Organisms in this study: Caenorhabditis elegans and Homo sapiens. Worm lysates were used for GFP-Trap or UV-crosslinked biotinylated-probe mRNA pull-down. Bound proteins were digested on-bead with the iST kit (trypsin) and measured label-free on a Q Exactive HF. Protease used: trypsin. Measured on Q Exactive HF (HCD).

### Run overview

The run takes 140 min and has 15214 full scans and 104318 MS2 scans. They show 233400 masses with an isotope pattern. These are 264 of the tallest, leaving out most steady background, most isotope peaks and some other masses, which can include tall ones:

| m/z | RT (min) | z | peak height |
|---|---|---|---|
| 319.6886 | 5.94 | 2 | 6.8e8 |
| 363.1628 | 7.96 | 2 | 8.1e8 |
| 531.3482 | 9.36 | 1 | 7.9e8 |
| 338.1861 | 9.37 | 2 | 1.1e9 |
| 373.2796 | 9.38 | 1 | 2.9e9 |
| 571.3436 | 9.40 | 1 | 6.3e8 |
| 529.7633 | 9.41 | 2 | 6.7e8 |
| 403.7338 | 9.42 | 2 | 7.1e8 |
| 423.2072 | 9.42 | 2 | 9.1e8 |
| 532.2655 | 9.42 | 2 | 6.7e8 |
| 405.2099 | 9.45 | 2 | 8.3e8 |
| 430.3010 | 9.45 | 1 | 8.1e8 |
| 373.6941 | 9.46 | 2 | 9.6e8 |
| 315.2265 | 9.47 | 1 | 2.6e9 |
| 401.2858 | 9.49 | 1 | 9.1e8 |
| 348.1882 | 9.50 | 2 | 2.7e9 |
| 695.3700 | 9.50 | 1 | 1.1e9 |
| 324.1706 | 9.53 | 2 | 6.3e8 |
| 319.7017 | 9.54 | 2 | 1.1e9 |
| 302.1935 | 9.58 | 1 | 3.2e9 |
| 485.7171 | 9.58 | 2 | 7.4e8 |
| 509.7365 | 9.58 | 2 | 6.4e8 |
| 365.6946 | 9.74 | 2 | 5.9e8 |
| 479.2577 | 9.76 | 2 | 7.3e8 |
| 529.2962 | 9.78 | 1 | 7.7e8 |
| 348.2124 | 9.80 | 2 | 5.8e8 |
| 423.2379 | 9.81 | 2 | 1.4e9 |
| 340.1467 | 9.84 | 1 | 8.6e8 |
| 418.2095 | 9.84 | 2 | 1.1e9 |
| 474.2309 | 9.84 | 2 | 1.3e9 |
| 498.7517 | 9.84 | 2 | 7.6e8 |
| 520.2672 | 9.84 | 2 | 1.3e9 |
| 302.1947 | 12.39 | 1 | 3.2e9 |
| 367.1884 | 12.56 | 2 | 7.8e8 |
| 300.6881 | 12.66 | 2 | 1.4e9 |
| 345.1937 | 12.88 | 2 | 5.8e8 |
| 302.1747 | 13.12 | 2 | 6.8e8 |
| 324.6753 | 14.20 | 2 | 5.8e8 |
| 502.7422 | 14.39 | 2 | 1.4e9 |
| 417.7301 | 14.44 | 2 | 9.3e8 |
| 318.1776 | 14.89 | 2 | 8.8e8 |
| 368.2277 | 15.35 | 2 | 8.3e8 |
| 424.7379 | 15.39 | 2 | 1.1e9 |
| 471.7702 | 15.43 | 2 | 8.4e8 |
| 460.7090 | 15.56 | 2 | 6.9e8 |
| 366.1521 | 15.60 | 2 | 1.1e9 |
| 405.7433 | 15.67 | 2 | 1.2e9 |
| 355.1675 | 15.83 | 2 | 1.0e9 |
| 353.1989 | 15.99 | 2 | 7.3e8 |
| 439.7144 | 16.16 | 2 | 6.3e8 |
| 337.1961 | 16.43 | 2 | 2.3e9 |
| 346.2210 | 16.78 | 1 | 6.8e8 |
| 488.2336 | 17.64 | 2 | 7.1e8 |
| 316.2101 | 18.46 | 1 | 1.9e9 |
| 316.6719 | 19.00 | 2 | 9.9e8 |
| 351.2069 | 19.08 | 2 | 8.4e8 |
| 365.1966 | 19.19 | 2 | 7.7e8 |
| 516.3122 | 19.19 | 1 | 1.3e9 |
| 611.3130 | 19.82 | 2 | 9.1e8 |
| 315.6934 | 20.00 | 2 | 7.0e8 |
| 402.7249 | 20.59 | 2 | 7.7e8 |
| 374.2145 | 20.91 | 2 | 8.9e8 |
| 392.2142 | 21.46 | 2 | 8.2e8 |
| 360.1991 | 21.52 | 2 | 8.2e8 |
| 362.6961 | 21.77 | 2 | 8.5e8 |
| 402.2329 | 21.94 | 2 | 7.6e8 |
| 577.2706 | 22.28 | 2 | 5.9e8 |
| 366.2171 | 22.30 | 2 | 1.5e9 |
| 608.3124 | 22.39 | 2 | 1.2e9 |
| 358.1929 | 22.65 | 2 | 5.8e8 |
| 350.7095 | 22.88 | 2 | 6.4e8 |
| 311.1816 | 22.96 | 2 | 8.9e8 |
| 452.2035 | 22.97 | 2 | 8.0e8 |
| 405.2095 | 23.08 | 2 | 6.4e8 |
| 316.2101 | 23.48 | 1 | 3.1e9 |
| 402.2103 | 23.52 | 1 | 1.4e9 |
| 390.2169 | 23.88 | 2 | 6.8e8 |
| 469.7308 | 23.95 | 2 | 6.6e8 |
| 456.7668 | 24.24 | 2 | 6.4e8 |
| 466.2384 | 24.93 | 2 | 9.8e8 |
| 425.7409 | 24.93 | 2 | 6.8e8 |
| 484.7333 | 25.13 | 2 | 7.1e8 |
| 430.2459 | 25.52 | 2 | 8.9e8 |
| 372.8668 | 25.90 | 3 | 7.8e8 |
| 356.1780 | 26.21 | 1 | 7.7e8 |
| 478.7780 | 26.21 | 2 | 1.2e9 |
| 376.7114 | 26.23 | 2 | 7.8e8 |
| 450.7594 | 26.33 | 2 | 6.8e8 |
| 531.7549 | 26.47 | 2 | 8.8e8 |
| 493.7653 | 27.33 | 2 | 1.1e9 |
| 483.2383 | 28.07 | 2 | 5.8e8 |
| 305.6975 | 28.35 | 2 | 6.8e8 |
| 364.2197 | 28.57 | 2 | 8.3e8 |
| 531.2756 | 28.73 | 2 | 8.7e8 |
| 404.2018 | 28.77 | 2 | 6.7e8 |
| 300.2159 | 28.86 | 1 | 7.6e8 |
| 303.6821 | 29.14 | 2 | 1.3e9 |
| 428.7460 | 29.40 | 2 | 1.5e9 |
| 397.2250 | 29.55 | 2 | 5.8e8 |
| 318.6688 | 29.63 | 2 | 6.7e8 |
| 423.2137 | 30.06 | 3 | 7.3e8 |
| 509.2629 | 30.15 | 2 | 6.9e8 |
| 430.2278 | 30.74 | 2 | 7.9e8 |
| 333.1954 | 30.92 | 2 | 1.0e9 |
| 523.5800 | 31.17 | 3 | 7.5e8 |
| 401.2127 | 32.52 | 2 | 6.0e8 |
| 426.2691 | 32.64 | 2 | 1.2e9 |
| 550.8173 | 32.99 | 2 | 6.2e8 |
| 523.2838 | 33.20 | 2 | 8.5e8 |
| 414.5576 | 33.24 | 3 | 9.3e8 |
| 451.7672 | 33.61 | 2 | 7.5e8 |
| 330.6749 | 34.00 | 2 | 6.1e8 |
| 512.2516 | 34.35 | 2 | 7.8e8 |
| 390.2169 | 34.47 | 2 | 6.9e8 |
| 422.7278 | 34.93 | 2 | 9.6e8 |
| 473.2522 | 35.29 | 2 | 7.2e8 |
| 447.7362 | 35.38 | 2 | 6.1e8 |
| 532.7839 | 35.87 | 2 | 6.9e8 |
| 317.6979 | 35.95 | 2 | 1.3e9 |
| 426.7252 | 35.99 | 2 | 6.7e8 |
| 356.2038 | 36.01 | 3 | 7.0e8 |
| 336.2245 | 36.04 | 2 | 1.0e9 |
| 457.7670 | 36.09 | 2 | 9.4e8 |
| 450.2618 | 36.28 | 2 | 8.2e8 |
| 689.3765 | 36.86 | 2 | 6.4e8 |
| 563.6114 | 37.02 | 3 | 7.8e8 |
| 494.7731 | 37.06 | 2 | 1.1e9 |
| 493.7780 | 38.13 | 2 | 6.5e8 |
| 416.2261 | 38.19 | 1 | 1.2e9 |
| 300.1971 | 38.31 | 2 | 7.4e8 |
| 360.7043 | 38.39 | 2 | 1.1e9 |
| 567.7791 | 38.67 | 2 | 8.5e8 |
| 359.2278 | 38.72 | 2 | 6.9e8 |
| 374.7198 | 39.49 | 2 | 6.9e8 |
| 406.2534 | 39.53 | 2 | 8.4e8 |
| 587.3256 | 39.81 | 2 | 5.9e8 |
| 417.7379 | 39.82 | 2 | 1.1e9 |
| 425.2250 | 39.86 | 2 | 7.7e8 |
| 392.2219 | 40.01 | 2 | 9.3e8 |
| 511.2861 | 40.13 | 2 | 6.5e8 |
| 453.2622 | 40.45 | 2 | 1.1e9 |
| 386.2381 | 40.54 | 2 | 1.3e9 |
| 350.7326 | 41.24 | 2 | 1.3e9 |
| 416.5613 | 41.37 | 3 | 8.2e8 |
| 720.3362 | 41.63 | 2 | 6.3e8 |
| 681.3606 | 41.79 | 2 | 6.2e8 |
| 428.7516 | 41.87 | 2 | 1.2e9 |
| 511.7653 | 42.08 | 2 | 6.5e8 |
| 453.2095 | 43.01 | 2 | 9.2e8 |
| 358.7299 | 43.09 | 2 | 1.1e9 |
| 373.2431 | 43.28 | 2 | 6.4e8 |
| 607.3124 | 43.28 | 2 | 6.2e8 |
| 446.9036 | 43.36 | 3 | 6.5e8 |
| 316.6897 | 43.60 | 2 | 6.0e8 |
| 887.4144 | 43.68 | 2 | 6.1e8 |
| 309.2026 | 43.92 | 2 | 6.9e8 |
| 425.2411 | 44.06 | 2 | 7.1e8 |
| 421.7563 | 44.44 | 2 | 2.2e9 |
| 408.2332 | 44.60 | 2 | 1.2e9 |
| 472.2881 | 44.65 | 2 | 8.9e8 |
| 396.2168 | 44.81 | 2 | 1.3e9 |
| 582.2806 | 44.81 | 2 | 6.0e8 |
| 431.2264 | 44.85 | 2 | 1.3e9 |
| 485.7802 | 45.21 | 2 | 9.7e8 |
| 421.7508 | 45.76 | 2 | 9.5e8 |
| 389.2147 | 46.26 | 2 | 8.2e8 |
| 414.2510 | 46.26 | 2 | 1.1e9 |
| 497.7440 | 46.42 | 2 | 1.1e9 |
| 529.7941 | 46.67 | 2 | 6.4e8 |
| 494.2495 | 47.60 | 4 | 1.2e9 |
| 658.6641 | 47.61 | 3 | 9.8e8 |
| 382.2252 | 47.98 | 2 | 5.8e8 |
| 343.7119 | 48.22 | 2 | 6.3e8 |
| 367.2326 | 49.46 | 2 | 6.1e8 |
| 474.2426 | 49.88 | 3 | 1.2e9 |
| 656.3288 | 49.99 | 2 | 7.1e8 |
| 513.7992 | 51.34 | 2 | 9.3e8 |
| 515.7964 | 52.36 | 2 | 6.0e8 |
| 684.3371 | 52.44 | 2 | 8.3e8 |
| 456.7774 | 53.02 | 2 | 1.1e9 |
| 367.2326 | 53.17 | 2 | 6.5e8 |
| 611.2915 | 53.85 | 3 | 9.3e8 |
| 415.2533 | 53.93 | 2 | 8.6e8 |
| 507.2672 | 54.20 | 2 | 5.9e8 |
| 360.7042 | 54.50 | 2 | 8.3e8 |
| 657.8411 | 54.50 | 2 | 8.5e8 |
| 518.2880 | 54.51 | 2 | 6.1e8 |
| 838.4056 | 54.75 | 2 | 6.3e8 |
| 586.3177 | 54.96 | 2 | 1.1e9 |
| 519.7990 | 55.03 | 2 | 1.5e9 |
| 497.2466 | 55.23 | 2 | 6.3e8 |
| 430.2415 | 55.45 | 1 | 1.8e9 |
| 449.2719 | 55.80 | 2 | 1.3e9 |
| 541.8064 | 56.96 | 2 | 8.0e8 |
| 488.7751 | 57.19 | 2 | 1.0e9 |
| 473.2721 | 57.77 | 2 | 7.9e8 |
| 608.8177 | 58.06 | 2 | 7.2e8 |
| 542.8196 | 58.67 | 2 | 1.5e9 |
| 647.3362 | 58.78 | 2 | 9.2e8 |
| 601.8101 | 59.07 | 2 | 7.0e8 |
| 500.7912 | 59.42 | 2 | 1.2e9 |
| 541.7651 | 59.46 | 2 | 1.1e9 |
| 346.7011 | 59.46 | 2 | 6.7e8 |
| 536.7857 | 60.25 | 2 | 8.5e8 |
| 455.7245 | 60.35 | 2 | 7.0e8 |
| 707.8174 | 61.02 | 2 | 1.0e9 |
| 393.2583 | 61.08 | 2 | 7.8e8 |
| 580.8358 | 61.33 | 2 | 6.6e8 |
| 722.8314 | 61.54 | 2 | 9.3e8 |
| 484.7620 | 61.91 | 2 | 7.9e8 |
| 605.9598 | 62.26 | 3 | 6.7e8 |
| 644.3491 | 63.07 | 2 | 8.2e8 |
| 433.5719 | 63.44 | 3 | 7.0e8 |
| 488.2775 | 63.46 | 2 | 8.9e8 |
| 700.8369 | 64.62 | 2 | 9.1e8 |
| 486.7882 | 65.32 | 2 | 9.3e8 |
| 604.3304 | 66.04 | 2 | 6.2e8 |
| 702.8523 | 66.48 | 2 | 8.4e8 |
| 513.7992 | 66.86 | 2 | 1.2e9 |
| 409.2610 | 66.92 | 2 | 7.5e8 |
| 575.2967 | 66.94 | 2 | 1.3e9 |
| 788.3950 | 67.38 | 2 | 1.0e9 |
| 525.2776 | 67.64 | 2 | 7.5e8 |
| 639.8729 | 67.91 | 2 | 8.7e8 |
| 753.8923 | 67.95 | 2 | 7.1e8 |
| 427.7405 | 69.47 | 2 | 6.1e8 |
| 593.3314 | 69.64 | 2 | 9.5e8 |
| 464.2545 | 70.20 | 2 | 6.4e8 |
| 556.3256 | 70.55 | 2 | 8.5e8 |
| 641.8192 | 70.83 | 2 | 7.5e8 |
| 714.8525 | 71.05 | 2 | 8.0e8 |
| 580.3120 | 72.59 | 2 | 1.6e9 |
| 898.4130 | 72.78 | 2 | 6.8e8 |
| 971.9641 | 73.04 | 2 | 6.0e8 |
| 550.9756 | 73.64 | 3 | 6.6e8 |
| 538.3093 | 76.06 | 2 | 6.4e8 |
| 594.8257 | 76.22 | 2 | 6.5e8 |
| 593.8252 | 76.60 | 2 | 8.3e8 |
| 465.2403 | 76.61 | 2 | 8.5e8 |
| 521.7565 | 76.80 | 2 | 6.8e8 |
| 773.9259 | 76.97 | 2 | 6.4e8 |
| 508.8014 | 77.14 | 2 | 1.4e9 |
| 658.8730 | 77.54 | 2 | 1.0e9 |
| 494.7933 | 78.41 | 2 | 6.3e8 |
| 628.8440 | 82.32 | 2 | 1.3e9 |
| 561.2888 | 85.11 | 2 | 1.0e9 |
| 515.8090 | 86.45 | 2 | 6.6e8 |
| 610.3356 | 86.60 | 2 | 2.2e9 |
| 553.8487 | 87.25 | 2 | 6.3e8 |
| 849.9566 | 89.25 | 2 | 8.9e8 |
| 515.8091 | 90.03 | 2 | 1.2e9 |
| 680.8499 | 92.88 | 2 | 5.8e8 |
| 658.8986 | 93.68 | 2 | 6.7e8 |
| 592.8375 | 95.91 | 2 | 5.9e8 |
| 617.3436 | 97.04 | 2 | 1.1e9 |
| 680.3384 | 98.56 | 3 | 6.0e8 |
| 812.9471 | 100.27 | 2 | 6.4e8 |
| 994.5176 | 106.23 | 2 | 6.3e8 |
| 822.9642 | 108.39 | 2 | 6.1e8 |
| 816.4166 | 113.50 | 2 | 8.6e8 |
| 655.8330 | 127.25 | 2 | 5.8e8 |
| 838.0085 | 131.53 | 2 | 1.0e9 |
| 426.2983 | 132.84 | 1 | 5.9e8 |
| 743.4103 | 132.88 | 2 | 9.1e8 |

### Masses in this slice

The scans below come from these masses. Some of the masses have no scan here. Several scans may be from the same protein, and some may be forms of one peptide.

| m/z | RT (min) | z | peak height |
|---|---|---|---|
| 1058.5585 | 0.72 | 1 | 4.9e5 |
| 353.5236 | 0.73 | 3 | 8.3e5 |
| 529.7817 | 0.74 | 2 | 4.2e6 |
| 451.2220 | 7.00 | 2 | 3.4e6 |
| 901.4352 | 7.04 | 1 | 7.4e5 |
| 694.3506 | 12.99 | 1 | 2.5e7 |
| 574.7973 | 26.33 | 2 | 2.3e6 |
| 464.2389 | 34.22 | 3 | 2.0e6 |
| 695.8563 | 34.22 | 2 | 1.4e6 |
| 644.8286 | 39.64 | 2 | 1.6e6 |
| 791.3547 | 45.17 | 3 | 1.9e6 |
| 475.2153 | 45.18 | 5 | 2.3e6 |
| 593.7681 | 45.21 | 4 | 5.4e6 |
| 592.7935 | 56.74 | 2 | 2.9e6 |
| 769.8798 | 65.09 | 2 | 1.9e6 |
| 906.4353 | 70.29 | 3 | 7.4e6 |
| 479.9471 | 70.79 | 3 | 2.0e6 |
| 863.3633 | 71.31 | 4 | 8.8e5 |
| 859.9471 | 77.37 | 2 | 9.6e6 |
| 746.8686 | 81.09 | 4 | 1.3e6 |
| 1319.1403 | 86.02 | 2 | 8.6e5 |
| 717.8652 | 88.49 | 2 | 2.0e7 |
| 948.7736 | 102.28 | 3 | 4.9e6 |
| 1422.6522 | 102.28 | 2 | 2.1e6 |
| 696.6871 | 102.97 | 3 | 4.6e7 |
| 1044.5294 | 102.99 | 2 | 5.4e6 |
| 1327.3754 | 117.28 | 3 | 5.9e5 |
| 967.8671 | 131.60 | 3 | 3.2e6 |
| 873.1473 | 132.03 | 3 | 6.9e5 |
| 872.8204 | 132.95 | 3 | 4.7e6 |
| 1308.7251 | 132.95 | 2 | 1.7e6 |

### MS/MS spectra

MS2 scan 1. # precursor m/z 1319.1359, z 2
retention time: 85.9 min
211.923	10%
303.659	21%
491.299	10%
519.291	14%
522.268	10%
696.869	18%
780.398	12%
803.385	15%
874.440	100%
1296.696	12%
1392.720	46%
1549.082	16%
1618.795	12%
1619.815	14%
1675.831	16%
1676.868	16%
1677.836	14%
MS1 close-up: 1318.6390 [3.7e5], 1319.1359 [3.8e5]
Peak identities:
y8 874.440
y14 1392.720
y14++ 696.869
y16 1618.795
y17 1675.831
int. PPGPGI 519.291
Sequence: ETIQGTGSWGPEPPGPGIPPAYSSPR selected as M+2
Reliability: 40%
Alternative assignments: ETIQ[Deamidated]GTGSWGPEPPGPGIPPAYSSPR selected as M+1 - 20%; none of these - 40%
From: Sentrin-specific protease 3 (SENP3, Q9H4L4, Homo sapiens), if the peptide is right

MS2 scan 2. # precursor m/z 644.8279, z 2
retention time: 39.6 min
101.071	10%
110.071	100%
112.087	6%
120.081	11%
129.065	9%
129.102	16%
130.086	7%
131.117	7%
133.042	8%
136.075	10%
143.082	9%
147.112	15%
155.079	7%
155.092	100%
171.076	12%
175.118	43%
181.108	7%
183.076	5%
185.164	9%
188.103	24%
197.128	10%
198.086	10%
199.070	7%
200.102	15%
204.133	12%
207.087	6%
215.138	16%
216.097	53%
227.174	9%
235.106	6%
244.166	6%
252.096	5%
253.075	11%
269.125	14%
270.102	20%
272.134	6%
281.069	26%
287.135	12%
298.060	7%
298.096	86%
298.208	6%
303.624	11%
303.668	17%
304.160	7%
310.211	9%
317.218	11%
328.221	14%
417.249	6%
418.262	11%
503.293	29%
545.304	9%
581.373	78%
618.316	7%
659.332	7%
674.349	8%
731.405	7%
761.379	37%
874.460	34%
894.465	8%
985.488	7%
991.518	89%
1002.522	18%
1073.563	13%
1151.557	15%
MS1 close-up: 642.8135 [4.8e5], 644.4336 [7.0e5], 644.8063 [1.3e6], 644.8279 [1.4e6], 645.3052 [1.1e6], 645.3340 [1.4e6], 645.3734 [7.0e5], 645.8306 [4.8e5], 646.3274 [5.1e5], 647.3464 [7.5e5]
Peak identities:
y1 175.118
y2 304.160
y3 417.249
y4 545.304
y5 674.349
y6 761.379
y7 874.460
y8 1002.522
y9 1073.563
b2 216.097
b3 287.135
b9 985.488
b2-H2O 198.086
b2-NH3 199.070
b3-H2O 269.125
a2 188.103
imm(Q) 101.071
imm(R-NH3) 112.087
Sequence: NTAQLSEQLER
Reliability: 99%
Alternative assignments: none in contention
From: Golgin-45 (BLZF1, Q9H2G9, Homo sapiens)

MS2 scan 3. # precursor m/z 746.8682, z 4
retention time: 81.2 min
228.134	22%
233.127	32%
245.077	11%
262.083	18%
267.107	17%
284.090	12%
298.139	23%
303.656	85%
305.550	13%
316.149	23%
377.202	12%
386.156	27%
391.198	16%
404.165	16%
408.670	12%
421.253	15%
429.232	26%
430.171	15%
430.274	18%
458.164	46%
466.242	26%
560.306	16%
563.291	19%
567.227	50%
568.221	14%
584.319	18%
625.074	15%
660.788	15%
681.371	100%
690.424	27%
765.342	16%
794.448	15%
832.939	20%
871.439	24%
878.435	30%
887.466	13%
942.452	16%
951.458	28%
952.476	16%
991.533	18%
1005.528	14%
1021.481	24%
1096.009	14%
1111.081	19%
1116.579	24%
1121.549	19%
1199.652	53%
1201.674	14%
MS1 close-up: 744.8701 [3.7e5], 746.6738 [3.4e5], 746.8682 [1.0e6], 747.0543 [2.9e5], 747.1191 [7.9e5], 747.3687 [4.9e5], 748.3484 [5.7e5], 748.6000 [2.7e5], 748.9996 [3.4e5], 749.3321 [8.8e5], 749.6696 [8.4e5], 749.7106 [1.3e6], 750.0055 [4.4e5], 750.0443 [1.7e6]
Peak identities:
y3 421.253
y4 584.319
y5 681.371
y6 794.448
y10 1199.652
y14++ 832.939
b2 267.107
b3 404.165
b4 567.227
b6 765.342
b11++ 660.788
b19++ 1096.009
b3-H2O 386.156
int. EHY 430.171
int. PPRD 466.242
int. PPRDP 563.291
Sequence: HEHYPTPSGWQPPRDPPPNLPYFVR
Reliability: 90%
Alternative assignments: none in contention
From: Large ribosomal subunit protein mL49 (MRPL49, Q13405, Homo sapiens)

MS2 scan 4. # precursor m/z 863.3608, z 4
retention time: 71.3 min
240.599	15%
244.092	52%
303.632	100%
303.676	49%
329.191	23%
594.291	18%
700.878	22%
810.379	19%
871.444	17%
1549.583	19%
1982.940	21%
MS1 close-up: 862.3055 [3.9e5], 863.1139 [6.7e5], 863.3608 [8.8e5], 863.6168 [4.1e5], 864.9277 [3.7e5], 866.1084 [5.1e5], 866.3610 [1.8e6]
Peak identities:
y3 329.191
y7 871.444
b2 244.092
Sequence: DQMESTLNYEDHC[Carbamidomethyl]FSGHATM[Oxidation]HAENLWPGR selected as M+1
Reliability: 35%
Alternative assignments: DQM[Oxidation]ESTLNYEDHC[Carbamidomethyl]FSGHATMHAENLWPGR selected as M+1 - 15%; DQM[Oxidation]ESTLN[Deamidated]YEDHC[Carbamidomethyl]FSGHATMHAENLWPGR - 5%; none of these - 45%
From: Uncharacterized protein KIAA2013 (KIAA2013, Q8IYS2, Homo sapiens), if the peptide is right

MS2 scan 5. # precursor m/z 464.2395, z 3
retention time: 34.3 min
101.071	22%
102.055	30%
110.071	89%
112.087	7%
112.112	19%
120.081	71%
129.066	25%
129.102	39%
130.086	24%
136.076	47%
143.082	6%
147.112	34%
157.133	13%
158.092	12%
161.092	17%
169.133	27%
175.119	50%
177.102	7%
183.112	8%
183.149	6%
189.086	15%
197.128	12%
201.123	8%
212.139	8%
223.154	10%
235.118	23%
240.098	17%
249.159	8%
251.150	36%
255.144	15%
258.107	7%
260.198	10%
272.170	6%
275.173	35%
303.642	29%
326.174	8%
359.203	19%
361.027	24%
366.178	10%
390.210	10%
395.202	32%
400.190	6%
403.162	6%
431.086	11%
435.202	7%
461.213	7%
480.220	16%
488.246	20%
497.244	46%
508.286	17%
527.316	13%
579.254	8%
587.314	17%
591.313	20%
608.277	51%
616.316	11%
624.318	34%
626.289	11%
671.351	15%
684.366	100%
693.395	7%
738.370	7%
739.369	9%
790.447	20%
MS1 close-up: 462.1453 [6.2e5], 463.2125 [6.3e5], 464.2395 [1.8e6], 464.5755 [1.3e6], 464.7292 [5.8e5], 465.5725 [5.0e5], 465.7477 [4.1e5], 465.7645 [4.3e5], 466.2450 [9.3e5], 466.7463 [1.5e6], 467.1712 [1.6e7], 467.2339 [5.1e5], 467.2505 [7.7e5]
Peak identities:
y1 175.119
y2 272.170
y3 359.203
y4 488.246
y5 587.314
y6 684.366
b2 251.150
b3 366.178
b4 480.220
b5 608.277
y1-NH3 158.092
y2-NH3 255.144
a2 223.154
imm(Q) 101.071
imm(E) 102.055
imm(H) 110.071
imm(R-NH3) 112.087
Sequence: HLDNQVPVESPR
Reliability: 99%
Alternative assignments: none in contention
From: Small ribosomal subunit protein mS29 (DAP3, P51398, Homo sapiens)

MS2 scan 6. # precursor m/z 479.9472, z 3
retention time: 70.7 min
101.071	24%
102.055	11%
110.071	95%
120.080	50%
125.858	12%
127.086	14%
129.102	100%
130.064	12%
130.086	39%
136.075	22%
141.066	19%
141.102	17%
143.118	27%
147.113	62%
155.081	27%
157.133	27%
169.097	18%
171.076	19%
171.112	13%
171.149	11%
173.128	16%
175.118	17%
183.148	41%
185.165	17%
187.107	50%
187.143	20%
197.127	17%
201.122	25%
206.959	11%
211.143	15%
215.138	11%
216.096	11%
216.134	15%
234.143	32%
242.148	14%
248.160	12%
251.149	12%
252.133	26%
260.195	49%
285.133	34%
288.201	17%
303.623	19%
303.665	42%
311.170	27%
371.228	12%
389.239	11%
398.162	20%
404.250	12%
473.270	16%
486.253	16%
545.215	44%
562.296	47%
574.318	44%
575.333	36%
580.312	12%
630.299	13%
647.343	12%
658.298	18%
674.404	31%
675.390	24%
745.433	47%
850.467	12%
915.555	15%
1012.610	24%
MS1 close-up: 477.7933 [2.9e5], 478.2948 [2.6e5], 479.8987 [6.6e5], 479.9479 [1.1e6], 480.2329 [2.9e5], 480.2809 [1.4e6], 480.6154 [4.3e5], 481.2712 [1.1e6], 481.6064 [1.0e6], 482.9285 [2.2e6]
Peak identities:
y1 147.113
y2 260.195
y3 389.239
y4 575.333
y5 674.404
y6 745.433
y8 915.555
y9 1012.610
b2 216.096
b6 580.312
y1-H2O 129.102
y1-NH3 130.086
y3-H2O 371.228
b3-H2O 311.170
b6-H2O 562.296
b7-H2O 675.390
a1 101.071
int. GLA 242.148
int. PPG 252.133
int. AVK[Carboxymethyl]E 486.253
imm(E) 102.055
Sequence: QSLPPGLAVK[Carboxymethyl]ELK
Reliability: 75%
Alternative assignments: none of these - 25%
From: Large ribosomal subunit protein eL38 (RPL38, P63173, Homo sapiens), if the peptide is right

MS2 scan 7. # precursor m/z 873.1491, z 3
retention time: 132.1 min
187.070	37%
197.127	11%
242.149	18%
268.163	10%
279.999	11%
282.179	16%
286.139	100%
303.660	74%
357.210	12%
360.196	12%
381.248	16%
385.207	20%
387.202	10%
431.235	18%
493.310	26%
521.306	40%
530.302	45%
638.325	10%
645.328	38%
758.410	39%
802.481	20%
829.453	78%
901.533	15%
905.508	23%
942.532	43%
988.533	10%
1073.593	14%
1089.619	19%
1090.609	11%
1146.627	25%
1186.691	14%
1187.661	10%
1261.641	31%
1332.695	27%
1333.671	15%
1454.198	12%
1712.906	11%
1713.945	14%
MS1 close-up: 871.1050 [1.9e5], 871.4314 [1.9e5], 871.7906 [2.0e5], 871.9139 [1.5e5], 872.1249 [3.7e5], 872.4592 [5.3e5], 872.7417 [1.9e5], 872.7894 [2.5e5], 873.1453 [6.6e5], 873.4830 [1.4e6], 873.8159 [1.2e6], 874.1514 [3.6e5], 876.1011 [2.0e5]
Peak identities:
y3 360.196
y4 431.235
y5 530.302
y6 645.328
y7 758.410
y8 829.453
y9 942.532
y10 1089.619
y11 1146.627
y12 1261.641
y13 1332.695
y17 1712.906
b2 187.070
b3 286.139
b4 385.207
b10 905.508
b12 1073.593
b13 1186.691
a4 357.210
int. VP 197.127
int. VAA 242.149
int. PLG 268.163
int. PAL 282.179
int. VPAL 381.248
int. PLGPGV 521.306
Sequence: GEVVPLGPGVPALVAN[Deamidated]GFLALDVAANR
Reliability: 98%
Alternative assignments: none in contention
From: Uncharacterized protein KIAA2013 (KIAA2013, Q8IYS2, Homo sapiens)

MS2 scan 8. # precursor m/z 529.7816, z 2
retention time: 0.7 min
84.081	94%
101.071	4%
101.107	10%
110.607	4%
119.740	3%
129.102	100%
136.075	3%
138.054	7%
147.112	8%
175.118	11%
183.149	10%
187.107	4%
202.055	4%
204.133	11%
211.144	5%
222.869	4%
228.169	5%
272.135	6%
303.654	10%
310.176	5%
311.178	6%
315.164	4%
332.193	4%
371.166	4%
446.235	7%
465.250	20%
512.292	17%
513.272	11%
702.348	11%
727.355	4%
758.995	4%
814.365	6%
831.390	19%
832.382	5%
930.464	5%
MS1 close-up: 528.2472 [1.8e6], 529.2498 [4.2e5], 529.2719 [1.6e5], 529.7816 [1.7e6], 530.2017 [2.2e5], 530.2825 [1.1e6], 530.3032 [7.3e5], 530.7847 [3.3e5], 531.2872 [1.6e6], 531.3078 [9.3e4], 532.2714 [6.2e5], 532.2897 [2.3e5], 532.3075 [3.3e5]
Peak identities:
y1 147.112
y2 204.133
y3 332.193
y4 446.235
y7 702.348
y8 831.390
y9 930.464
b2 228.169
y1-H2O 129.102
y2-NH3 187.107
y3-NH3 315.164
y8-NH3 814.365
b2-NH3 211.144
a1 101.107
int. QNQ 371.166
imm(K-NH3) 84.081
imm(Q) 101.071
Sequence: KVEGAQNQGK
Reliability: 99%
Alternative assignments: none in contention
From: Ribosome-binding protein 1 (RRBP1, Q9P2E9, Homo sapiens)

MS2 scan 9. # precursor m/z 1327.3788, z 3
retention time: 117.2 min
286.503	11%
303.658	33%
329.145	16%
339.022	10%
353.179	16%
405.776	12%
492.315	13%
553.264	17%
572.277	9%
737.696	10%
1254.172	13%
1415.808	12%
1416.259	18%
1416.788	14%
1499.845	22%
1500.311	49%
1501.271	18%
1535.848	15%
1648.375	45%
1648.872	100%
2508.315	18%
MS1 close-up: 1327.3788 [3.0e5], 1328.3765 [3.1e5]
Peak identities: no assignments
Sequence: none found

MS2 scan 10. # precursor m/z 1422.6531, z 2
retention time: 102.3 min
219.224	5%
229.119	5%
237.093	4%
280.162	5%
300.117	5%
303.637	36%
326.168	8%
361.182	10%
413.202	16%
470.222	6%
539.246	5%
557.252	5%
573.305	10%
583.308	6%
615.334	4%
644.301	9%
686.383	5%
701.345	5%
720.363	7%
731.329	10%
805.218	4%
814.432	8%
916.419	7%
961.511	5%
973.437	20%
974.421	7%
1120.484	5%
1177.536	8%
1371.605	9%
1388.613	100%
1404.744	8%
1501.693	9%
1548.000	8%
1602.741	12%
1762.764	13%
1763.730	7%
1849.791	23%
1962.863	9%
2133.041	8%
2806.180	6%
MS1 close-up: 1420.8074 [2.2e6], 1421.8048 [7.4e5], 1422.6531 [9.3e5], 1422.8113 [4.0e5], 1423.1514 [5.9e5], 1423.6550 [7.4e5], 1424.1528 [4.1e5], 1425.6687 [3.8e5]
Peak identities:
y3 361.182
y6 644.301
y7 731.329
y9 916.419
y10 973.437
y11 1120.484
y12 1177.536
y14 1388.613
y15 1501.693
y16 1602.741
y17 1762.764
y18 1849.791
y19 1962.863
y21 2133.041
b4 413.202
y14-NH3 1371.605
b3-H2O 280.162
int. LD 229.119
int. PDS 300.117
int. PLD 326.168
int. PDSGL 470.222
int. PDSGLL 583.308
Sequence: SPLDPDSGLLSC[Carbamidomethyl]TLPNGFGGQSGPEGER
Reliability: 99%
Alternative assignments: none in contention
From: Sentrin-specific protease 3 (SENP3, Q9H4L4, Homo sapiens)

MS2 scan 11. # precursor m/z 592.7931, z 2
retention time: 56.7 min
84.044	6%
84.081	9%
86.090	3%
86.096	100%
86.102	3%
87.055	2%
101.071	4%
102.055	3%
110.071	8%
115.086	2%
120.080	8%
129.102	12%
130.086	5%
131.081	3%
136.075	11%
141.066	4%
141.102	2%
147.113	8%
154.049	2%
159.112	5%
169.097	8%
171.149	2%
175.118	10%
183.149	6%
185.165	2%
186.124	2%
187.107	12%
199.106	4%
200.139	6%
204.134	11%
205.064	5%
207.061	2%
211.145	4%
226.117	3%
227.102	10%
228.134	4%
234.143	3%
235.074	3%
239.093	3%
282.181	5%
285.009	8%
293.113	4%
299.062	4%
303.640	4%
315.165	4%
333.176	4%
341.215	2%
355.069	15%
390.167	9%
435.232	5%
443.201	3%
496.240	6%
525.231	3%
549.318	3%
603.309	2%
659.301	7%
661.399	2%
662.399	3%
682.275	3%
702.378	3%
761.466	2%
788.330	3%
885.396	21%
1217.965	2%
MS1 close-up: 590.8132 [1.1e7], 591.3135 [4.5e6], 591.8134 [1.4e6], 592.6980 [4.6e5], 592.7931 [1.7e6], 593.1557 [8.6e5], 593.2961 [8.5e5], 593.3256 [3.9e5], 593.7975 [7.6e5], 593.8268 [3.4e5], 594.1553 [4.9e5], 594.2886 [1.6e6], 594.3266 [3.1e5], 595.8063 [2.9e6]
Peak identities:
y1 147.113
y2 204.134
y3 333.176
y4 496.240
y5 659.301
y7 885.396
y7++ 443.201
b2 187.107
y1-H2O 129.102
y1-NH3 130.086
y2-H2O 186.124
y3-H2O 315.165
b2-H2O 169.097
b3-H2O 282.181
a2 159.112
int. IP-CO 183.149
int. PE-CO 199.106
int. IP 211.145
int. PE 227.102
int. EY 293.113
int. PEY 390.167
imm(E-H2O) 84.044
imm(K-NH3) 84.081
imm(L/I) 86.096
imm(E) 102.055
imm(Y) 136.075
Sequence: VSIPEYYEGK
Reliability: 99%
Alternative assignments: none in contention
From: Fatty acyl-CoA reductase 1 (FAR1, Q8WVX9, Homo sapiens)

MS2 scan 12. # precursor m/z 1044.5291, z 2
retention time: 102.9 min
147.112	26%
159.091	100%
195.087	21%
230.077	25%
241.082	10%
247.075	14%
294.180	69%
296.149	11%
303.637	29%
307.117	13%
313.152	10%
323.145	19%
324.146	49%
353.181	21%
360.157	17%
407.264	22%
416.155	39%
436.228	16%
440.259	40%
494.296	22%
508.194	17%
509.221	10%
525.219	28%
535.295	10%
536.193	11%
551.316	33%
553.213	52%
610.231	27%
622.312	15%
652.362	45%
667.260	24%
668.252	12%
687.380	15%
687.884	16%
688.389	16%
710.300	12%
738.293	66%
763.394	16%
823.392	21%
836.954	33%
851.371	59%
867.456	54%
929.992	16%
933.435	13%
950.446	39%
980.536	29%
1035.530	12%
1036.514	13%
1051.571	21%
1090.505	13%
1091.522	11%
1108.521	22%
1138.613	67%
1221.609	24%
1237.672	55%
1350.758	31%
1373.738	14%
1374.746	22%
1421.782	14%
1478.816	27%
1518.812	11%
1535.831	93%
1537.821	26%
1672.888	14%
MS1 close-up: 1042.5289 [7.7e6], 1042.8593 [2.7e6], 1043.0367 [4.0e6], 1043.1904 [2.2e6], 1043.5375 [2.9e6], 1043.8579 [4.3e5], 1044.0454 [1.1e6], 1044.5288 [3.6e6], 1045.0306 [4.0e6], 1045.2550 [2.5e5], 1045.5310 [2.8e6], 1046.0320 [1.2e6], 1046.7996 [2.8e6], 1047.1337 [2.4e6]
Peak identities:
y1 147.112
y2 294.180
y3 407.264
y4 494.296
y5 551.316
y6 652.362
y8 867.456
y9 980.536
y10 1051.571
y11 1138.613
y12 1237.672
y13 1350.758
y14 1421.782
y15 1478.816
y16 1535.831
y17 1672.888
y17++ 836.954
y18++ 929.992
b2 230.077
b3 416.155
b4 553.213
b5 610.231
b6 667.260
b7 738.293
b8 851.371
b9 950.446
b11 1108.521
y7-NH3 763.394
y16-NH3 1518.812
b4-NH3 536.193
b11-H2O 1090.505
a4 525.219
a7 710.300
precursor-H2O++ 1035.530
int. HG 195.087
int. WH-CO 296.149
int. HGGA 323.145
int. WH 324.146
imm(W) 159.091
Sequence: NDWHGGAIVSALSQTGSLFK
Reliability: 99%
Alternative assignments: none in contention
From: Small ribosomal subunit protein mS29 (DAP3, P51398, Homo sapiens)

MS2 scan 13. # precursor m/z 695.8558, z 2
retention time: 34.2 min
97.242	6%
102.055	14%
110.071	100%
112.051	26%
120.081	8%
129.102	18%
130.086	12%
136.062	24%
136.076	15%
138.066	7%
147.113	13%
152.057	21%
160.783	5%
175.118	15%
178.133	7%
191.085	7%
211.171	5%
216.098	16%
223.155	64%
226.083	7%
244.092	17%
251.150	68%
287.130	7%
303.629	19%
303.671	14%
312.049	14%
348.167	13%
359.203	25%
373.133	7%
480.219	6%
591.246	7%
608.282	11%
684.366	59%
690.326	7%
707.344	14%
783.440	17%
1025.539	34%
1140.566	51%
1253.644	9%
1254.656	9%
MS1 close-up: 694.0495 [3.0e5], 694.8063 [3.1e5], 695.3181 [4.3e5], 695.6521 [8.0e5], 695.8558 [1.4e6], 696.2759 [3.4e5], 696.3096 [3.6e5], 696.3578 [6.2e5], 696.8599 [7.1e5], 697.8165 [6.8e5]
Same neutral mass as scan 5, at another charge and at about the same time. Recurring here: scan 5's b2, b4, b5, y1, y3 and y6.
Peak identities:
y1 175.118
y3 359.203
y6 684.366
y7 783.440
y9 1025.539
y10 1140.566
y11 1253.644
b2 251.150
b4 480.219
b5 608.282
b6 707.344
b3-H2O 348.167
b5-NH3 591.246
b6-NH3 690.326
a2 223.155
imm(E) 102.055
imm(H) 110.071
y11 isotope 1254.656
Sequence: HLDNQVPVESPR
Reliability: 99%
Alternative assignments: none in contention
From: Small ribosomal subunit protein mS29 (DAP3, P51398, Homo sapiens)

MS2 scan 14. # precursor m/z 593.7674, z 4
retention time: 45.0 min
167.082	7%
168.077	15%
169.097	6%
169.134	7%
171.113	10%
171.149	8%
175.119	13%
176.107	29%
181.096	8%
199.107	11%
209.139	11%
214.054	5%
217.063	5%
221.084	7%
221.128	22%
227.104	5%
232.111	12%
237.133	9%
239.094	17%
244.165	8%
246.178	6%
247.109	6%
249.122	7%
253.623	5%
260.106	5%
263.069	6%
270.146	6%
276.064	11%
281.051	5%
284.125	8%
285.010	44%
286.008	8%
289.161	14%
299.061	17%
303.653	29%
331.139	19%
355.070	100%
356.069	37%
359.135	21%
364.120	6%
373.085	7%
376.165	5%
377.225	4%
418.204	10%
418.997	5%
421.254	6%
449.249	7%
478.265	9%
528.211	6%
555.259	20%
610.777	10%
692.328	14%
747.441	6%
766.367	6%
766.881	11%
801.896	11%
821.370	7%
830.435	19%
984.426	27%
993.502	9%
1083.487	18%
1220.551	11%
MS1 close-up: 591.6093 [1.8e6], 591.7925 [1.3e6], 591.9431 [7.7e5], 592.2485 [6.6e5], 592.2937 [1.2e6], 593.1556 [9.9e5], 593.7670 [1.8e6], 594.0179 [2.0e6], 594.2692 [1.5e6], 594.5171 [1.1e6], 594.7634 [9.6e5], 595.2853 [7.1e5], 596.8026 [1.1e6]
Peak identities:
y1 175.119
y2 289.161
y3 418.204
y4 555.259
y5 692.328
y6 821.370
y7 984.426
y8 1083.487
y9 1220.551
y9++ 610.777
y12++ 766.367
y13++ 801.896
b2 249.122
a2 221.128
int. APT 270.146
int. PTIH 449.249
Sequence: FTM[Oxidation]DC[Carbamidomethyl]VAPTIHVYEHHENR
Reliability: 99%
Alternative assignments: none in contention
From: ER membrane protein complex subunit 8 (EMC8, O43402, Homo sapiens)

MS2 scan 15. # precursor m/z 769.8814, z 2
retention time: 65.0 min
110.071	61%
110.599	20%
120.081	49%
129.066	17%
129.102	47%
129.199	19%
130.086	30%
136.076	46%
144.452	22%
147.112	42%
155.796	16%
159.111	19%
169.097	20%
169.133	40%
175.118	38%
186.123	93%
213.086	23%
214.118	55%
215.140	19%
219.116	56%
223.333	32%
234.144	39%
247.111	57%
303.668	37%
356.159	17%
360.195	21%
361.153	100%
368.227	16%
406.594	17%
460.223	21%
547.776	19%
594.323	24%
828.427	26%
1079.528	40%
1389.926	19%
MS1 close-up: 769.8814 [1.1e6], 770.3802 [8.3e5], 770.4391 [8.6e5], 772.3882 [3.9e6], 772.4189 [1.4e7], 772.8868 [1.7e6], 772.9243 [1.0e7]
Peak identities:
y1 147.112
y2 234.144
y5 594.323
y9 1079.528
b2 214.118
b3 361.153
b4 460.223
y1-H2O 129.102
y1-NH3 130.086
a2 186.123
int. VM[Oxidation]-CO 219.116
int. VM[Oxidation] 247.111
int. M[Oxidation]VL 360.195
imm(F) 120.081
Sequence: NVM[Oxidation]VLQDENFVSK
Reliability: 99%
Alternative assignments: none in contention
From: Spermatogenesis-associated protein 24 (SPATA24, Q86W54, Homo sapiens)

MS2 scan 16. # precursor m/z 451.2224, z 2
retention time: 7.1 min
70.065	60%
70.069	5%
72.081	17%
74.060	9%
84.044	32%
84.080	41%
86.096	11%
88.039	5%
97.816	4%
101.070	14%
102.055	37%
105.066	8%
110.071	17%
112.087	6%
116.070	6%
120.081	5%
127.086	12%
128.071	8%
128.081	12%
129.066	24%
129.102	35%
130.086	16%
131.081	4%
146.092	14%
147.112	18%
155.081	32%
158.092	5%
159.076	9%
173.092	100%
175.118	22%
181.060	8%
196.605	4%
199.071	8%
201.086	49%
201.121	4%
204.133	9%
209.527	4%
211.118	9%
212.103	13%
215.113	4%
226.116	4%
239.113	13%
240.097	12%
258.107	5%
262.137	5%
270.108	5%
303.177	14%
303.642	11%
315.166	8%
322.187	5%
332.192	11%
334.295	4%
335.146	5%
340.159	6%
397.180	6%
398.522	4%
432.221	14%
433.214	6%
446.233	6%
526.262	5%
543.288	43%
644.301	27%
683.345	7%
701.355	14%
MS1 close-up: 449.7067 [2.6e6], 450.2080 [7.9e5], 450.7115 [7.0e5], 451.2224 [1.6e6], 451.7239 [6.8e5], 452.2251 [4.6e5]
Peak identities:
y1 147.112
y2 204.133
y3 332.192
y4 446.233
y5 543.288
y7 701.355
b2 201.086
b3 258.107
y1-H2O 129.102
y1-NH3 130.086
y3-NH3 315.166
y5-NH3 526.262
y7-H2O 683.345
b3-H2O 240.097
a2 173.092
int. PNQ 340.159
int. PNQG 397.180
imm(P) 70.065
imm(T) 74.060
imm(E-H2O) 84.044
imm(K-NH3) 84.080
imm(Q) 101.070
imm(E) 102.055
Sequence: AEGTPNQGK
Reliability: 99%
Alternative assignments: none in contention
From: Ribosome-binding protein 1 (RRBP1, Q9P2E9, Homo sapiens)

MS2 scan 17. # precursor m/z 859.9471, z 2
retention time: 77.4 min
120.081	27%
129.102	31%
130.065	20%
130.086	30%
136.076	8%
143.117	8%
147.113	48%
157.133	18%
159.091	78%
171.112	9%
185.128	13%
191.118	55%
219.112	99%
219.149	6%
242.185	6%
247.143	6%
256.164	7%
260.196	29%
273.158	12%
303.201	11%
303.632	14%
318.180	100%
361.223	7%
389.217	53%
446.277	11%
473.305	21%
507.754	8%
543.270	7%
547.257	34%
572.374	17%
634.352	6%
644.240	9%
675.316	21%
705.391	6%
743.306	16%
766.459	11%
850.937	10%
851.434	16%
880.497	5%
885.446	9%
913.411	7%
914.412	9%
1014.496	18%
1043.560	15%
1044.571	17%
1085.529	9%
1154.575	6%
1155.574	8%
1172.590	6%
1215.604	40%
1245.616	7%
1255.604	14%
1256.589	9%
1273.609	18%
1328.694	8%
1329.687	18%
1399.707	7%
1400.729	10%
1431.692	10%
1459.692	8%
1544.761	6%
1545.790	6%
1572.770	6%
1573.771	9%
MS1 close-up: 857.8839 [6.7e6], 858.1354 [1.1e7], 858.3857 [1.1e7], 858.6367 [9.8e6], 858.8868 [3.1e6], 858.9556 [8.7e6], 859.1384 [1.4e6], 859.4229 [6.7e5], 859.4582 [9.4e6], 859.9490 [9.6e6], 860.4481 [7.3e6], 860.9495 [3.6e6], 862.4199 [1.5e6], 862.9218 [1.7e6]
Peak identities:
y1 147.113
y2 260.196
y3 446.277
y5 634.352
y6 705.391
y9 1044.571
b4 547.257
b5 675.316
b7 885.446
b8 1014.496
b8++ 507.754
b9 1085.529
b9++ 543.270
b11 1273.609
b12 1459.692
b13 1572.770
y1-H2O 129.102
y1-NH3 130.086
y2-H2O 242.185
y13-NH3 1573.771
b10-H2O 1154.575
b11-H2O 1255.604
b11-NH3 1256.589
a11 1245.616
a12 1431.692
precursor-H2O++ 850.937
precursor-NH3++ 851.434
imm(F) 120.081
imm(W) 159.091
b10-H2O isotope 1155.574
Sequence: QRFDQPLEASTWLK
Reliability: 99%
Alternative assignments: none in contention
From: Small ribosomal subunit protein mS29 (DAP3, P51398, Homo sapiens)

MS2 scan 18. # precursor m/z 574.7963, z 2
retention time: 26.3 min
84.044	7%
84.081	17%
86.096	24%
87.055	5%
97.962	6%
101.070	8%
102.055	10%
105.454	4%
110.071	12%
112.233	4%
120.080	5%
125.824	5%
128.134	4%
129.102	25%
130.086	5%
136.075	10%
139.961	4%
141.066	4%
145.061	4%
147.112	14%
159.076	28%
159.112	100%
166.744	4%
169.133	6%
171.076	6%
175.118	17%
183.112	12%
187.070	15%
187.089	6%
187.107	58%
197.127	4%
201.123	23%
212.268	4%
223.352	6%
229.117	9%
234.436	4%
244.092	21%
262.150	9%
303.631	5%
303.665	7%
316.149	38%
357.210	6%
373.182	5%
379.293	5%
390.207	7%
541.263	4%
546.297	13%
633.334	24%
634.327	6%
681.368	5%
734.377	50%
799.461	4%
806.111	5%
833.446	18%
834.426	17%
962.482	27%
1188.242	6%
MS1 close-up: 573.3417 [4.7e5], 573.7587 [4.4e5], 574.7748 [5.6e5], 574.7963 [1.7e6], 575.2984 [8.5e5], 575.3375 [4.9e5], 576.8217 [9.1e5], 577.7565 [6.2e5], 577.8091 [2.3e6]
Peak identities:
y1 175.118
y2 262.150
y3 390.207
y5 546.297
y6 633.334
y7 734.377
y8 833.446
y9 962.482
b2 187.107
b3 316.149
y3-NH3 373.182
a2 159.112
int. SG 145.061
int. VT-H2O 183.112
int. VT 201.123
int. VE 229.117
imm(E-H2O) 84.044
imm(Q) 101.070
imm(E) 102.055
Sequence: SVEVTSGVQSR
Reliability: 99%
Alternative assignments: none in contention
From: Golgin-45 (BLZF1, Q9H2G9, Homo sapiens)

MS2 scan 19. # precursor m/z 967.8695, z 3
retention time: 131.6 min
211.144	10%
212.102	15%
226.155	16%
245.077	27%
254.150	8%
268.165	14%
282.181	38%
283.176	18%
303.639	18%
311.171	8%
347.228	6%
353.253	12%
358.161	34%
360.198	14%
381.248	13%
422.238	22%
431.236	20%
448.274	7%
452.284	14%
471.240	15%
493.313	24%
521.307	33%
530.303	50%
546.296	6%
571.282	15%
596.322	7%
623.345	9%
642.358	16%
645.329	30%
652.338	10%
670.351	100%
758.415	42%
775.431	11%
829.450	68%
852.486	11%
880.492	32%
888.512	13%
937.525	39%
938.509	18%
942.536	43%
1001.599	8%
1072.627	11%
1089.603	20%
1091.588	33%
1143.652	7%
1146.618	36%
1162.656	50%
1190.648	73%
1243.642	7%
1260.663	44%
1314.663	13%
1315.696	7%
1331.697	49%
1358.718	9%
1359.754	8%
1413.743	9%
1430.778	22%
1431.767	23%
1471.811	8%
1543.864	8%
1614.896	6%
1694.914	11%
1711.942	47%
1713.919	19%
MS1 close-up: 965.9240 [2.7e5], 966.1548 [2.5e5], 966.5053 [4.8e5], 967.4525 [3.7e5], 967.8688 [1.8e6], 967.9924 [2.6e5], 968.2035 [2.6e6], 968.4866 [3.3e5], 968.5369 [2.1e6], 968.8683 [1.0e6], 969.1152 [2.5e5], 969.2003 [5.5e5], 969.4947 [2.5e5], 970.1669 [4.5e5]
Compared with scan 7, the neutral mass is about 284.16 Da heavier. The peaks in common include scan 7's y4, y5, y6, y7, y8, y9, y10 and y11.
Peak identities:
y3 360.198
y4 431.236
y5 530.303
y6 645.329
y7 758.415
y8 829.450
y9 942.536
y10 1089.603
y11 1146.618
y12 1260.663
y13 1331.697
y14 1430.778
y15 1543.864
y16 1614.896
y17 1711.942
b5 571.282
b6 670.351
b8 880.492
b11 1091.588
b11++ 546.296
b12 1190.648
b15 1471.811
y12-NH3 1243.642
y13-NH3 1314.663
y14-NH3 1413.743
y17-NH3 1694.914
b6-H2O 652.338
a6 642.358
a8 852.486
a12 1162.656
int. PL 211.144
int. GPG 212.102
int. PGV 254.150
int. PLG 268.165
int. PAL 282.181
int. GPGV 311.171
int. VPAL 381.248
int. PLGPG 422.238
int. PALVA 452.284
int. PLGPGV 521.307
Sequence: ERGEVVPLGPGVPALVANGFLALDVAANR
Reliability: 99%
Alternative assignments: none in contention
From: Uncharacterized protein KIAA2013 (KIAA2013, Q8IYS2, Homo sapiens)

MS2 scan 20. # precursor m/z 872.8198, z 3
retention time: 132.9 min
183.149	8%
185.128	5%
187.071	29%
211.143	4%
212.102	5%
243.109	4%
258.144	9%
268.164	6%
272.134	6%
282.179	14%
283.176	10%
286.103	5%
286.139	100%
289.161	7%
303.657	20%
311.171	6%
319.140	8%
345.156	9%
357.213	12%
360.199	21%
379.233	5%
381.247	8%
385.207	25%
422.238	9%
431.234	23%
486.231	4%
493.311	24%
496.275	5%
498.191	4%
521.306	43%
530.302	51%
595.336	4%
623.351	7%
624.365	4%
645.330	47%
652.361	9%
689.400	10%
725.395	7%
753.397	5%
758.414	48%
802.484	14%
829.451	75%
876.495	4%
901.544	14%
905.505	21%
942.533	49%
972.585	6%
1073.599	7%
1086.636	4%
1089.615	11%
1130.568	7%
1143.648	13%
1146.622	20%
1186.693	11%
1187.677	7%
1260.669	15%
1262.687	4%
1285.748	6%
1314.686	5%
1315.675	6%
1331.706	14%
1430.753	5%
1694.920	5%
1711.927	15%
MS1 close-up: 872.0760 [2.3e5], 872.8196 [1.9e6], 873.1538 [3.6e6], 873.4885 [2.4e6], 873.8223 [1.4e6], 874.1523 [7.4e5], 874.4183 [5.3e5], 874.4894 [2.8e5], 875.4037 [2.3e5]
Against scan 7, this peptide measures about 0.99 Da lighter. The peaks in common include that scan's y3, y4, y5, y6, y7, y8, y9 and y11. Moved by the same mass: that scan's y12 to 1260.669, y13 to 1331.706, y17 to 1711.927.
Peak identities:
y2 289.161
y3 360.199
y4 431.234
y5 530.302
y6 645.330
y7 758.414
y8 829.451
y9 942.533
y11 1146.622
y12 1260.669
y13 1331.706
y17 1711.927
b2 187.071
b3 286.139
b4 385.207
b6 595.336
b7 652.361
b10 905.505
b12 1073.599
b14 1285.748
y2-NH3 272.134
y13-NH3 1314.686
y17-NH3 1694.920
a3 258.144
a4 357.213
int. PL-CO 183.149
int. AL 185.128
int. PL 211.143
int. GPG 212.102
int. ANG 243.109
int. PLG 268.164
int. PAL 282.179
int. GPGV 311.171
int. NGF 319.140
int. VPAL 381.247
int. PLGPG 422.238
int. PLGPGV 521.306
Sequence: GEVVPLGPGVPALVANGFLALDVAANR
Reliability: 99%
Alternative assignments: none in contention
From: Uncharacterized protein KIAA2013 (KIAA2013, Q8IYS2, Homo sapiens)

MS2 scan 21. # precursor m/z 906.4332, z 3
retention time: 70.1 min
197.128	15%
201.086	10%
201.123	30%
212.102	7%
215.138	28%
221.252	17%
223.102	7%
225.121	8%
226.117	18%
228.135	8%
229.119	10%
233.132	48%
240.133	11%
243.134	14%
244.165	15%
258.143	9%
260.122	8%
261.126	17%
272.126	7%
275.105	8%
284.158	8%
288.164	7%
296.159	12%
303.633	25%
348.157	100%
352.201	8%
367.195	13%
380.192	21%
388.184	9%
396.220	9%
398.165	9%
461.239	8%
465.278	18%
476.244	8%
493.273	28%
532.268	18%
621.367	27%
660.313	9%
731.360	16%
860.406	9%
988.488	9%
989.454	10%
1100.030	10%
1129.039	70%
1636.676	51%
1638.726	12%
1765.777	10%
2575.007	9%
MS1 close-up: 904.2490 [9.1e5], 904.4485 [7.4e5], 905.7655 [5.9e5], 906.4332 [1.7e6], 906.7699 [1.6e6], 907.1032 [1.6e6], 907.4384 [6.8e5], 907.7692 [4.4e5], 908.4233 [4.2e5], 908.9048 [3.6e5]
Peak identities:
y5 532.268
y7 731.360
y8 860.406
y9 989.454
y14 1636.676
y20++ 1129.039
b2 201.123
b3 348.157
b4 461.239
y2-NH3 258.143
y4-H2O++ 229.119
b3-CH4SO 284.158
int. PGPQ 380.192
int. GPQL 396.220
int. PGPQL 493.273
int. PGPQLK 621.367
Sequence: TVM[Oxidation]IPGPQLKPEEEYEEAQGEAQK
Reliability: 90%
Alternative assignments: none in contention
From: Large ribosomal subunit protein mL45 (MRPL45, Q9BRJ2, Homo sapiens)

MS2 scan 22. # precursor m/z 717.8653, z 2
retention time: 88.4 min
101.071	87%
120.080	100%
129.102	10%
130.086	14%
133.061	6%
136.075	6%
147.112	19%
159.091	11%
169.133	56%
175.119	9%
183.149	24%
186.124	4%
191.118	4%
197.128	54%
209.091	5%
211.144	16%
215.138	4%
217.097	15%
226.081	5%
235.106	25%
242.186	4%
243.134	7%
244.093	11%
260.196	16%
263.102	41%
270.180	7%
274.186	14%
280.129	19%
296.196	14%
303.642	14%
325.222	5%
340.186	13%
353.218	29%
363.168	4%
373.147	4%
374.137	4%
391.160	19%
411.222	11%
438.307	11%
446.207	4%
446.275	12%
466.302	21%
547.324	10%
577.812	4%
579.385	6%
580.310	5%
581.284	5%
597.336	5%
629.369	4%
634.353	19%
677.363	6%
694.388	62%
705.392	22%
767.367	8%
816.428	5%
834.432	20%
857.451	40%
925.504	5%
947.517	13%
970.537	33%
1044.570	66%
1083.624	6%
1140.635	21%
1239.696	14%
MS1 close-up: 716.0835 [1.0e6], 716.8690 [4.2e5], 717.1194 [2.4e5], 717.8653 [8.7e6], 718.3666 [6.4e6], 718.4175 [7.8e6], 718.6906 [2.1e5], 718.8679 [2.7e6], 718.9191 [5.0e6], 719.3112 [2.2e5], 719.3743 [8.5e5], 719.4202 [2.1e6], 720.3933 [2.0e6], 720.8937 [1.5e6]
Compared with scan 17, the neutral mass is about 284.16 Da lighter. Recurring here: that scan's y1, y2, y3, y5, y6 and y9. Moved by the same mass: that scan's b5 to 391.160 (b3 here).
Peak identities:
y1 147.112
y2 260.196
y3 446.275
y4 547.324
y5 634.353
y6 705.392
y7 834.432
y8 947.517
y9 1044.570
b2 263.102
b3 391.160
y1-H2O 129.102
y1-NH3 130.086
y2-H2O 242.186
y7-H2O 816.428
y10-H2O++ 577.812
b3-H2O 373.147
b3-NH3 374.137
a2 235.106
a3 363.168
int. PLE 340.186
int. PLEA 411.222
imm(Q) 101.071
imm(F) 120.080
imm(W) 159.091
Sequence: FDQPLEASTWLK
Reliability: 99%
Alternative assignments: none in contention
From: Small ribosomal subunit protein mS29 (DAP3, P51398, Homo sapiens)

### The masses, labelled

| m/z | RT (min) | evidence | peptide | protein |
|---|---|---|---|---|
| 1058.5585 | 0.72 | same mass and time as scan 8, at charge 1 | KVEGAQNQGK | RRBP1 |
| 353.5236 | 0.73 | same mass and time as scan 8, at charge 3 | KVEGAQNQGK | RRBP1 |
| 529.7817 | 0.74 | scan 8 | KVEGAQNQGK | RRBP1 |
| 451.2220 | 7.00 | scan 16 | AEGTPNQGK | RRBP1 |
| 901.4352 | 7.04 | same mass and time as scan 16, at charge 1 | AEGTPNQGK | RRBP1 |
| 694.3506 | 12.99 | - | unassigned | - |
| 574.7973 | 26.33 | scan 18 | SVEVTSGVQSR | BLZF1 |
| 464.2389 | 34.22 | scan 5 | HLDNQVPVESPR | DAP3 |
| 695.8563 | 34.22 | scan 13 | HLDNQVPVESPR | DAP3 |
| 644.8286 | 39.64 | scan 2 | NTAQLSEQLER | BLZF1 |
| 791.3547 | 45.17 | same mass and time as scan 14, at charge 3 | FTM[Oxidation]DC[Carbamidomethyl]VAPTIHVYEHHENR | EMC8 |
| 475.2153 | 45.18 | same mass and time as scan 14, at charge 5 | FTM[Oxidation]DC[Carbamidomethyl]VAPTIHVYEHHENR | EMC8 |
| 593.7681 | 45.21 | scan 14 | FTM[Oxidation]DC[Carbamidomethyl]VAPTIHVYEHHENR | EMC8 |
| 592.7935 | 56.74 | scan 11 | VSIPEYYEGK | FAR1 |
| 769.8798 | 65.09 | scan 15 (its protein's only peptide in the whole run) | NVM[Oxidation]VLQDENFVSK | SPATA24 (rests on one peptide) |
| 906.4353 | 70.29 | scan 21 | TVM[Oxidation]IPGPQLKPEEEYEEAQGEAQK | MRPL45 |
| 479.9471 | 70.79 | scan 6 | QSLPPGLAVK[Carboxymethyl]ELK (uncertain) | RPL38, if the peptide is right |
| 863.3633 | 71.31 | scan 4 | DQMESTLNYEDHC[Carbamidomethyl]FSGHATM[Oxidation]HAENLWPGR selected as M+1 (only a guess) | KIAA2013, if the peptide is right |
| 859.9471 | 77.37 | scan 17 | QRFDQPLEASTWLK | DAP3 |
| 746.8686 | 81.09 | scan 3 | HEHYPTPSGWQPPRDPPPNLPYFVR | MRPL49 |
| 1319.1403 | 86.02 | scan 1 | ETIQGTGSWGPEPPGPGIPPAYSSPR selected as M+2 (only a guess) | SENP3, if the peptide is right |
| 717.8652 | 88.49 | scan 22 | FDQPLEASTWLK | DAP3 |
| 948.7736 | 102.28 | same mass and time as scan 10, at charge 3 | SPLDPDSGLLSC[Carbamidomethyl]TLPNGFGGQSGPEGER | SENP3 |
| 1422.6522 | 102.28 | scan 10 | SPLDPDSGLLSC[Carbamidomethyl]TLPNGFGGQSGPEGER | SENP3 |
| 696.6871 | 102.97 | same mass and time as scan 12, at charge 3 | NDWHGGAIVSALSQTGSLFK | DAP3 |
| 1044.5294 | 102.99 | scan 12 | NDWHGGAIVSALSQTGSLFK | DAP3 |
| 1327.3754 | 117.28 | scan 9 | unassigned | - |
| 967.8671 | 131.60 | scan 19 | ERGEVVPLGPGVPALVANGFLALDVAANR | KIAA2013 |
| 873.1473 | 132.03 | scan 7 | GEVVPLGPGVPALVAN[Deamidated]GFLALDVAANR | KIAA2013 |
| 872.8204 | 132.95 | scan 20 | GEVVPLGPGVPALVANGFLALDVAANR | KIAA2013 |
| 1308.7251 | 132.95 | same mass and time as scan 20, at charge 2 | GEVVPLGPGVPALVANGFLALDVAANR | KIAA2013 |

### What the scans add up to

- Scans 2 and 18: 2 peptides of Golgin-45 (BLZF1, Q9H2G9, Homo sapiens). These scans cover residues 32-42 and 197-207 of its 400 residues.
- Scans 5, 12, 13, 17 and 22: 4 peptides of Small ribosomal subunit protein mS29 (DAP3, P51398, Homo sapiens). These scans cover residues 35-46, 176-189 and 299-318 of its 398 residues.
- Scans 7, 19 and 20: 2 peptides of Uncharacterized protein KIAA2013 (KIAA2013, Q8IYS2, Homo sapiens). These scans cover residues 78-106 of its 634 residues. Scan 4 may belong here too.
- Scans 8 and 16: 2 peptides of Ribosome-binding protein 1 (RRBP1, Q9P2E9, Homo sapiens). These scans cover residues 222-230 and 301-310 of its 1410 residues.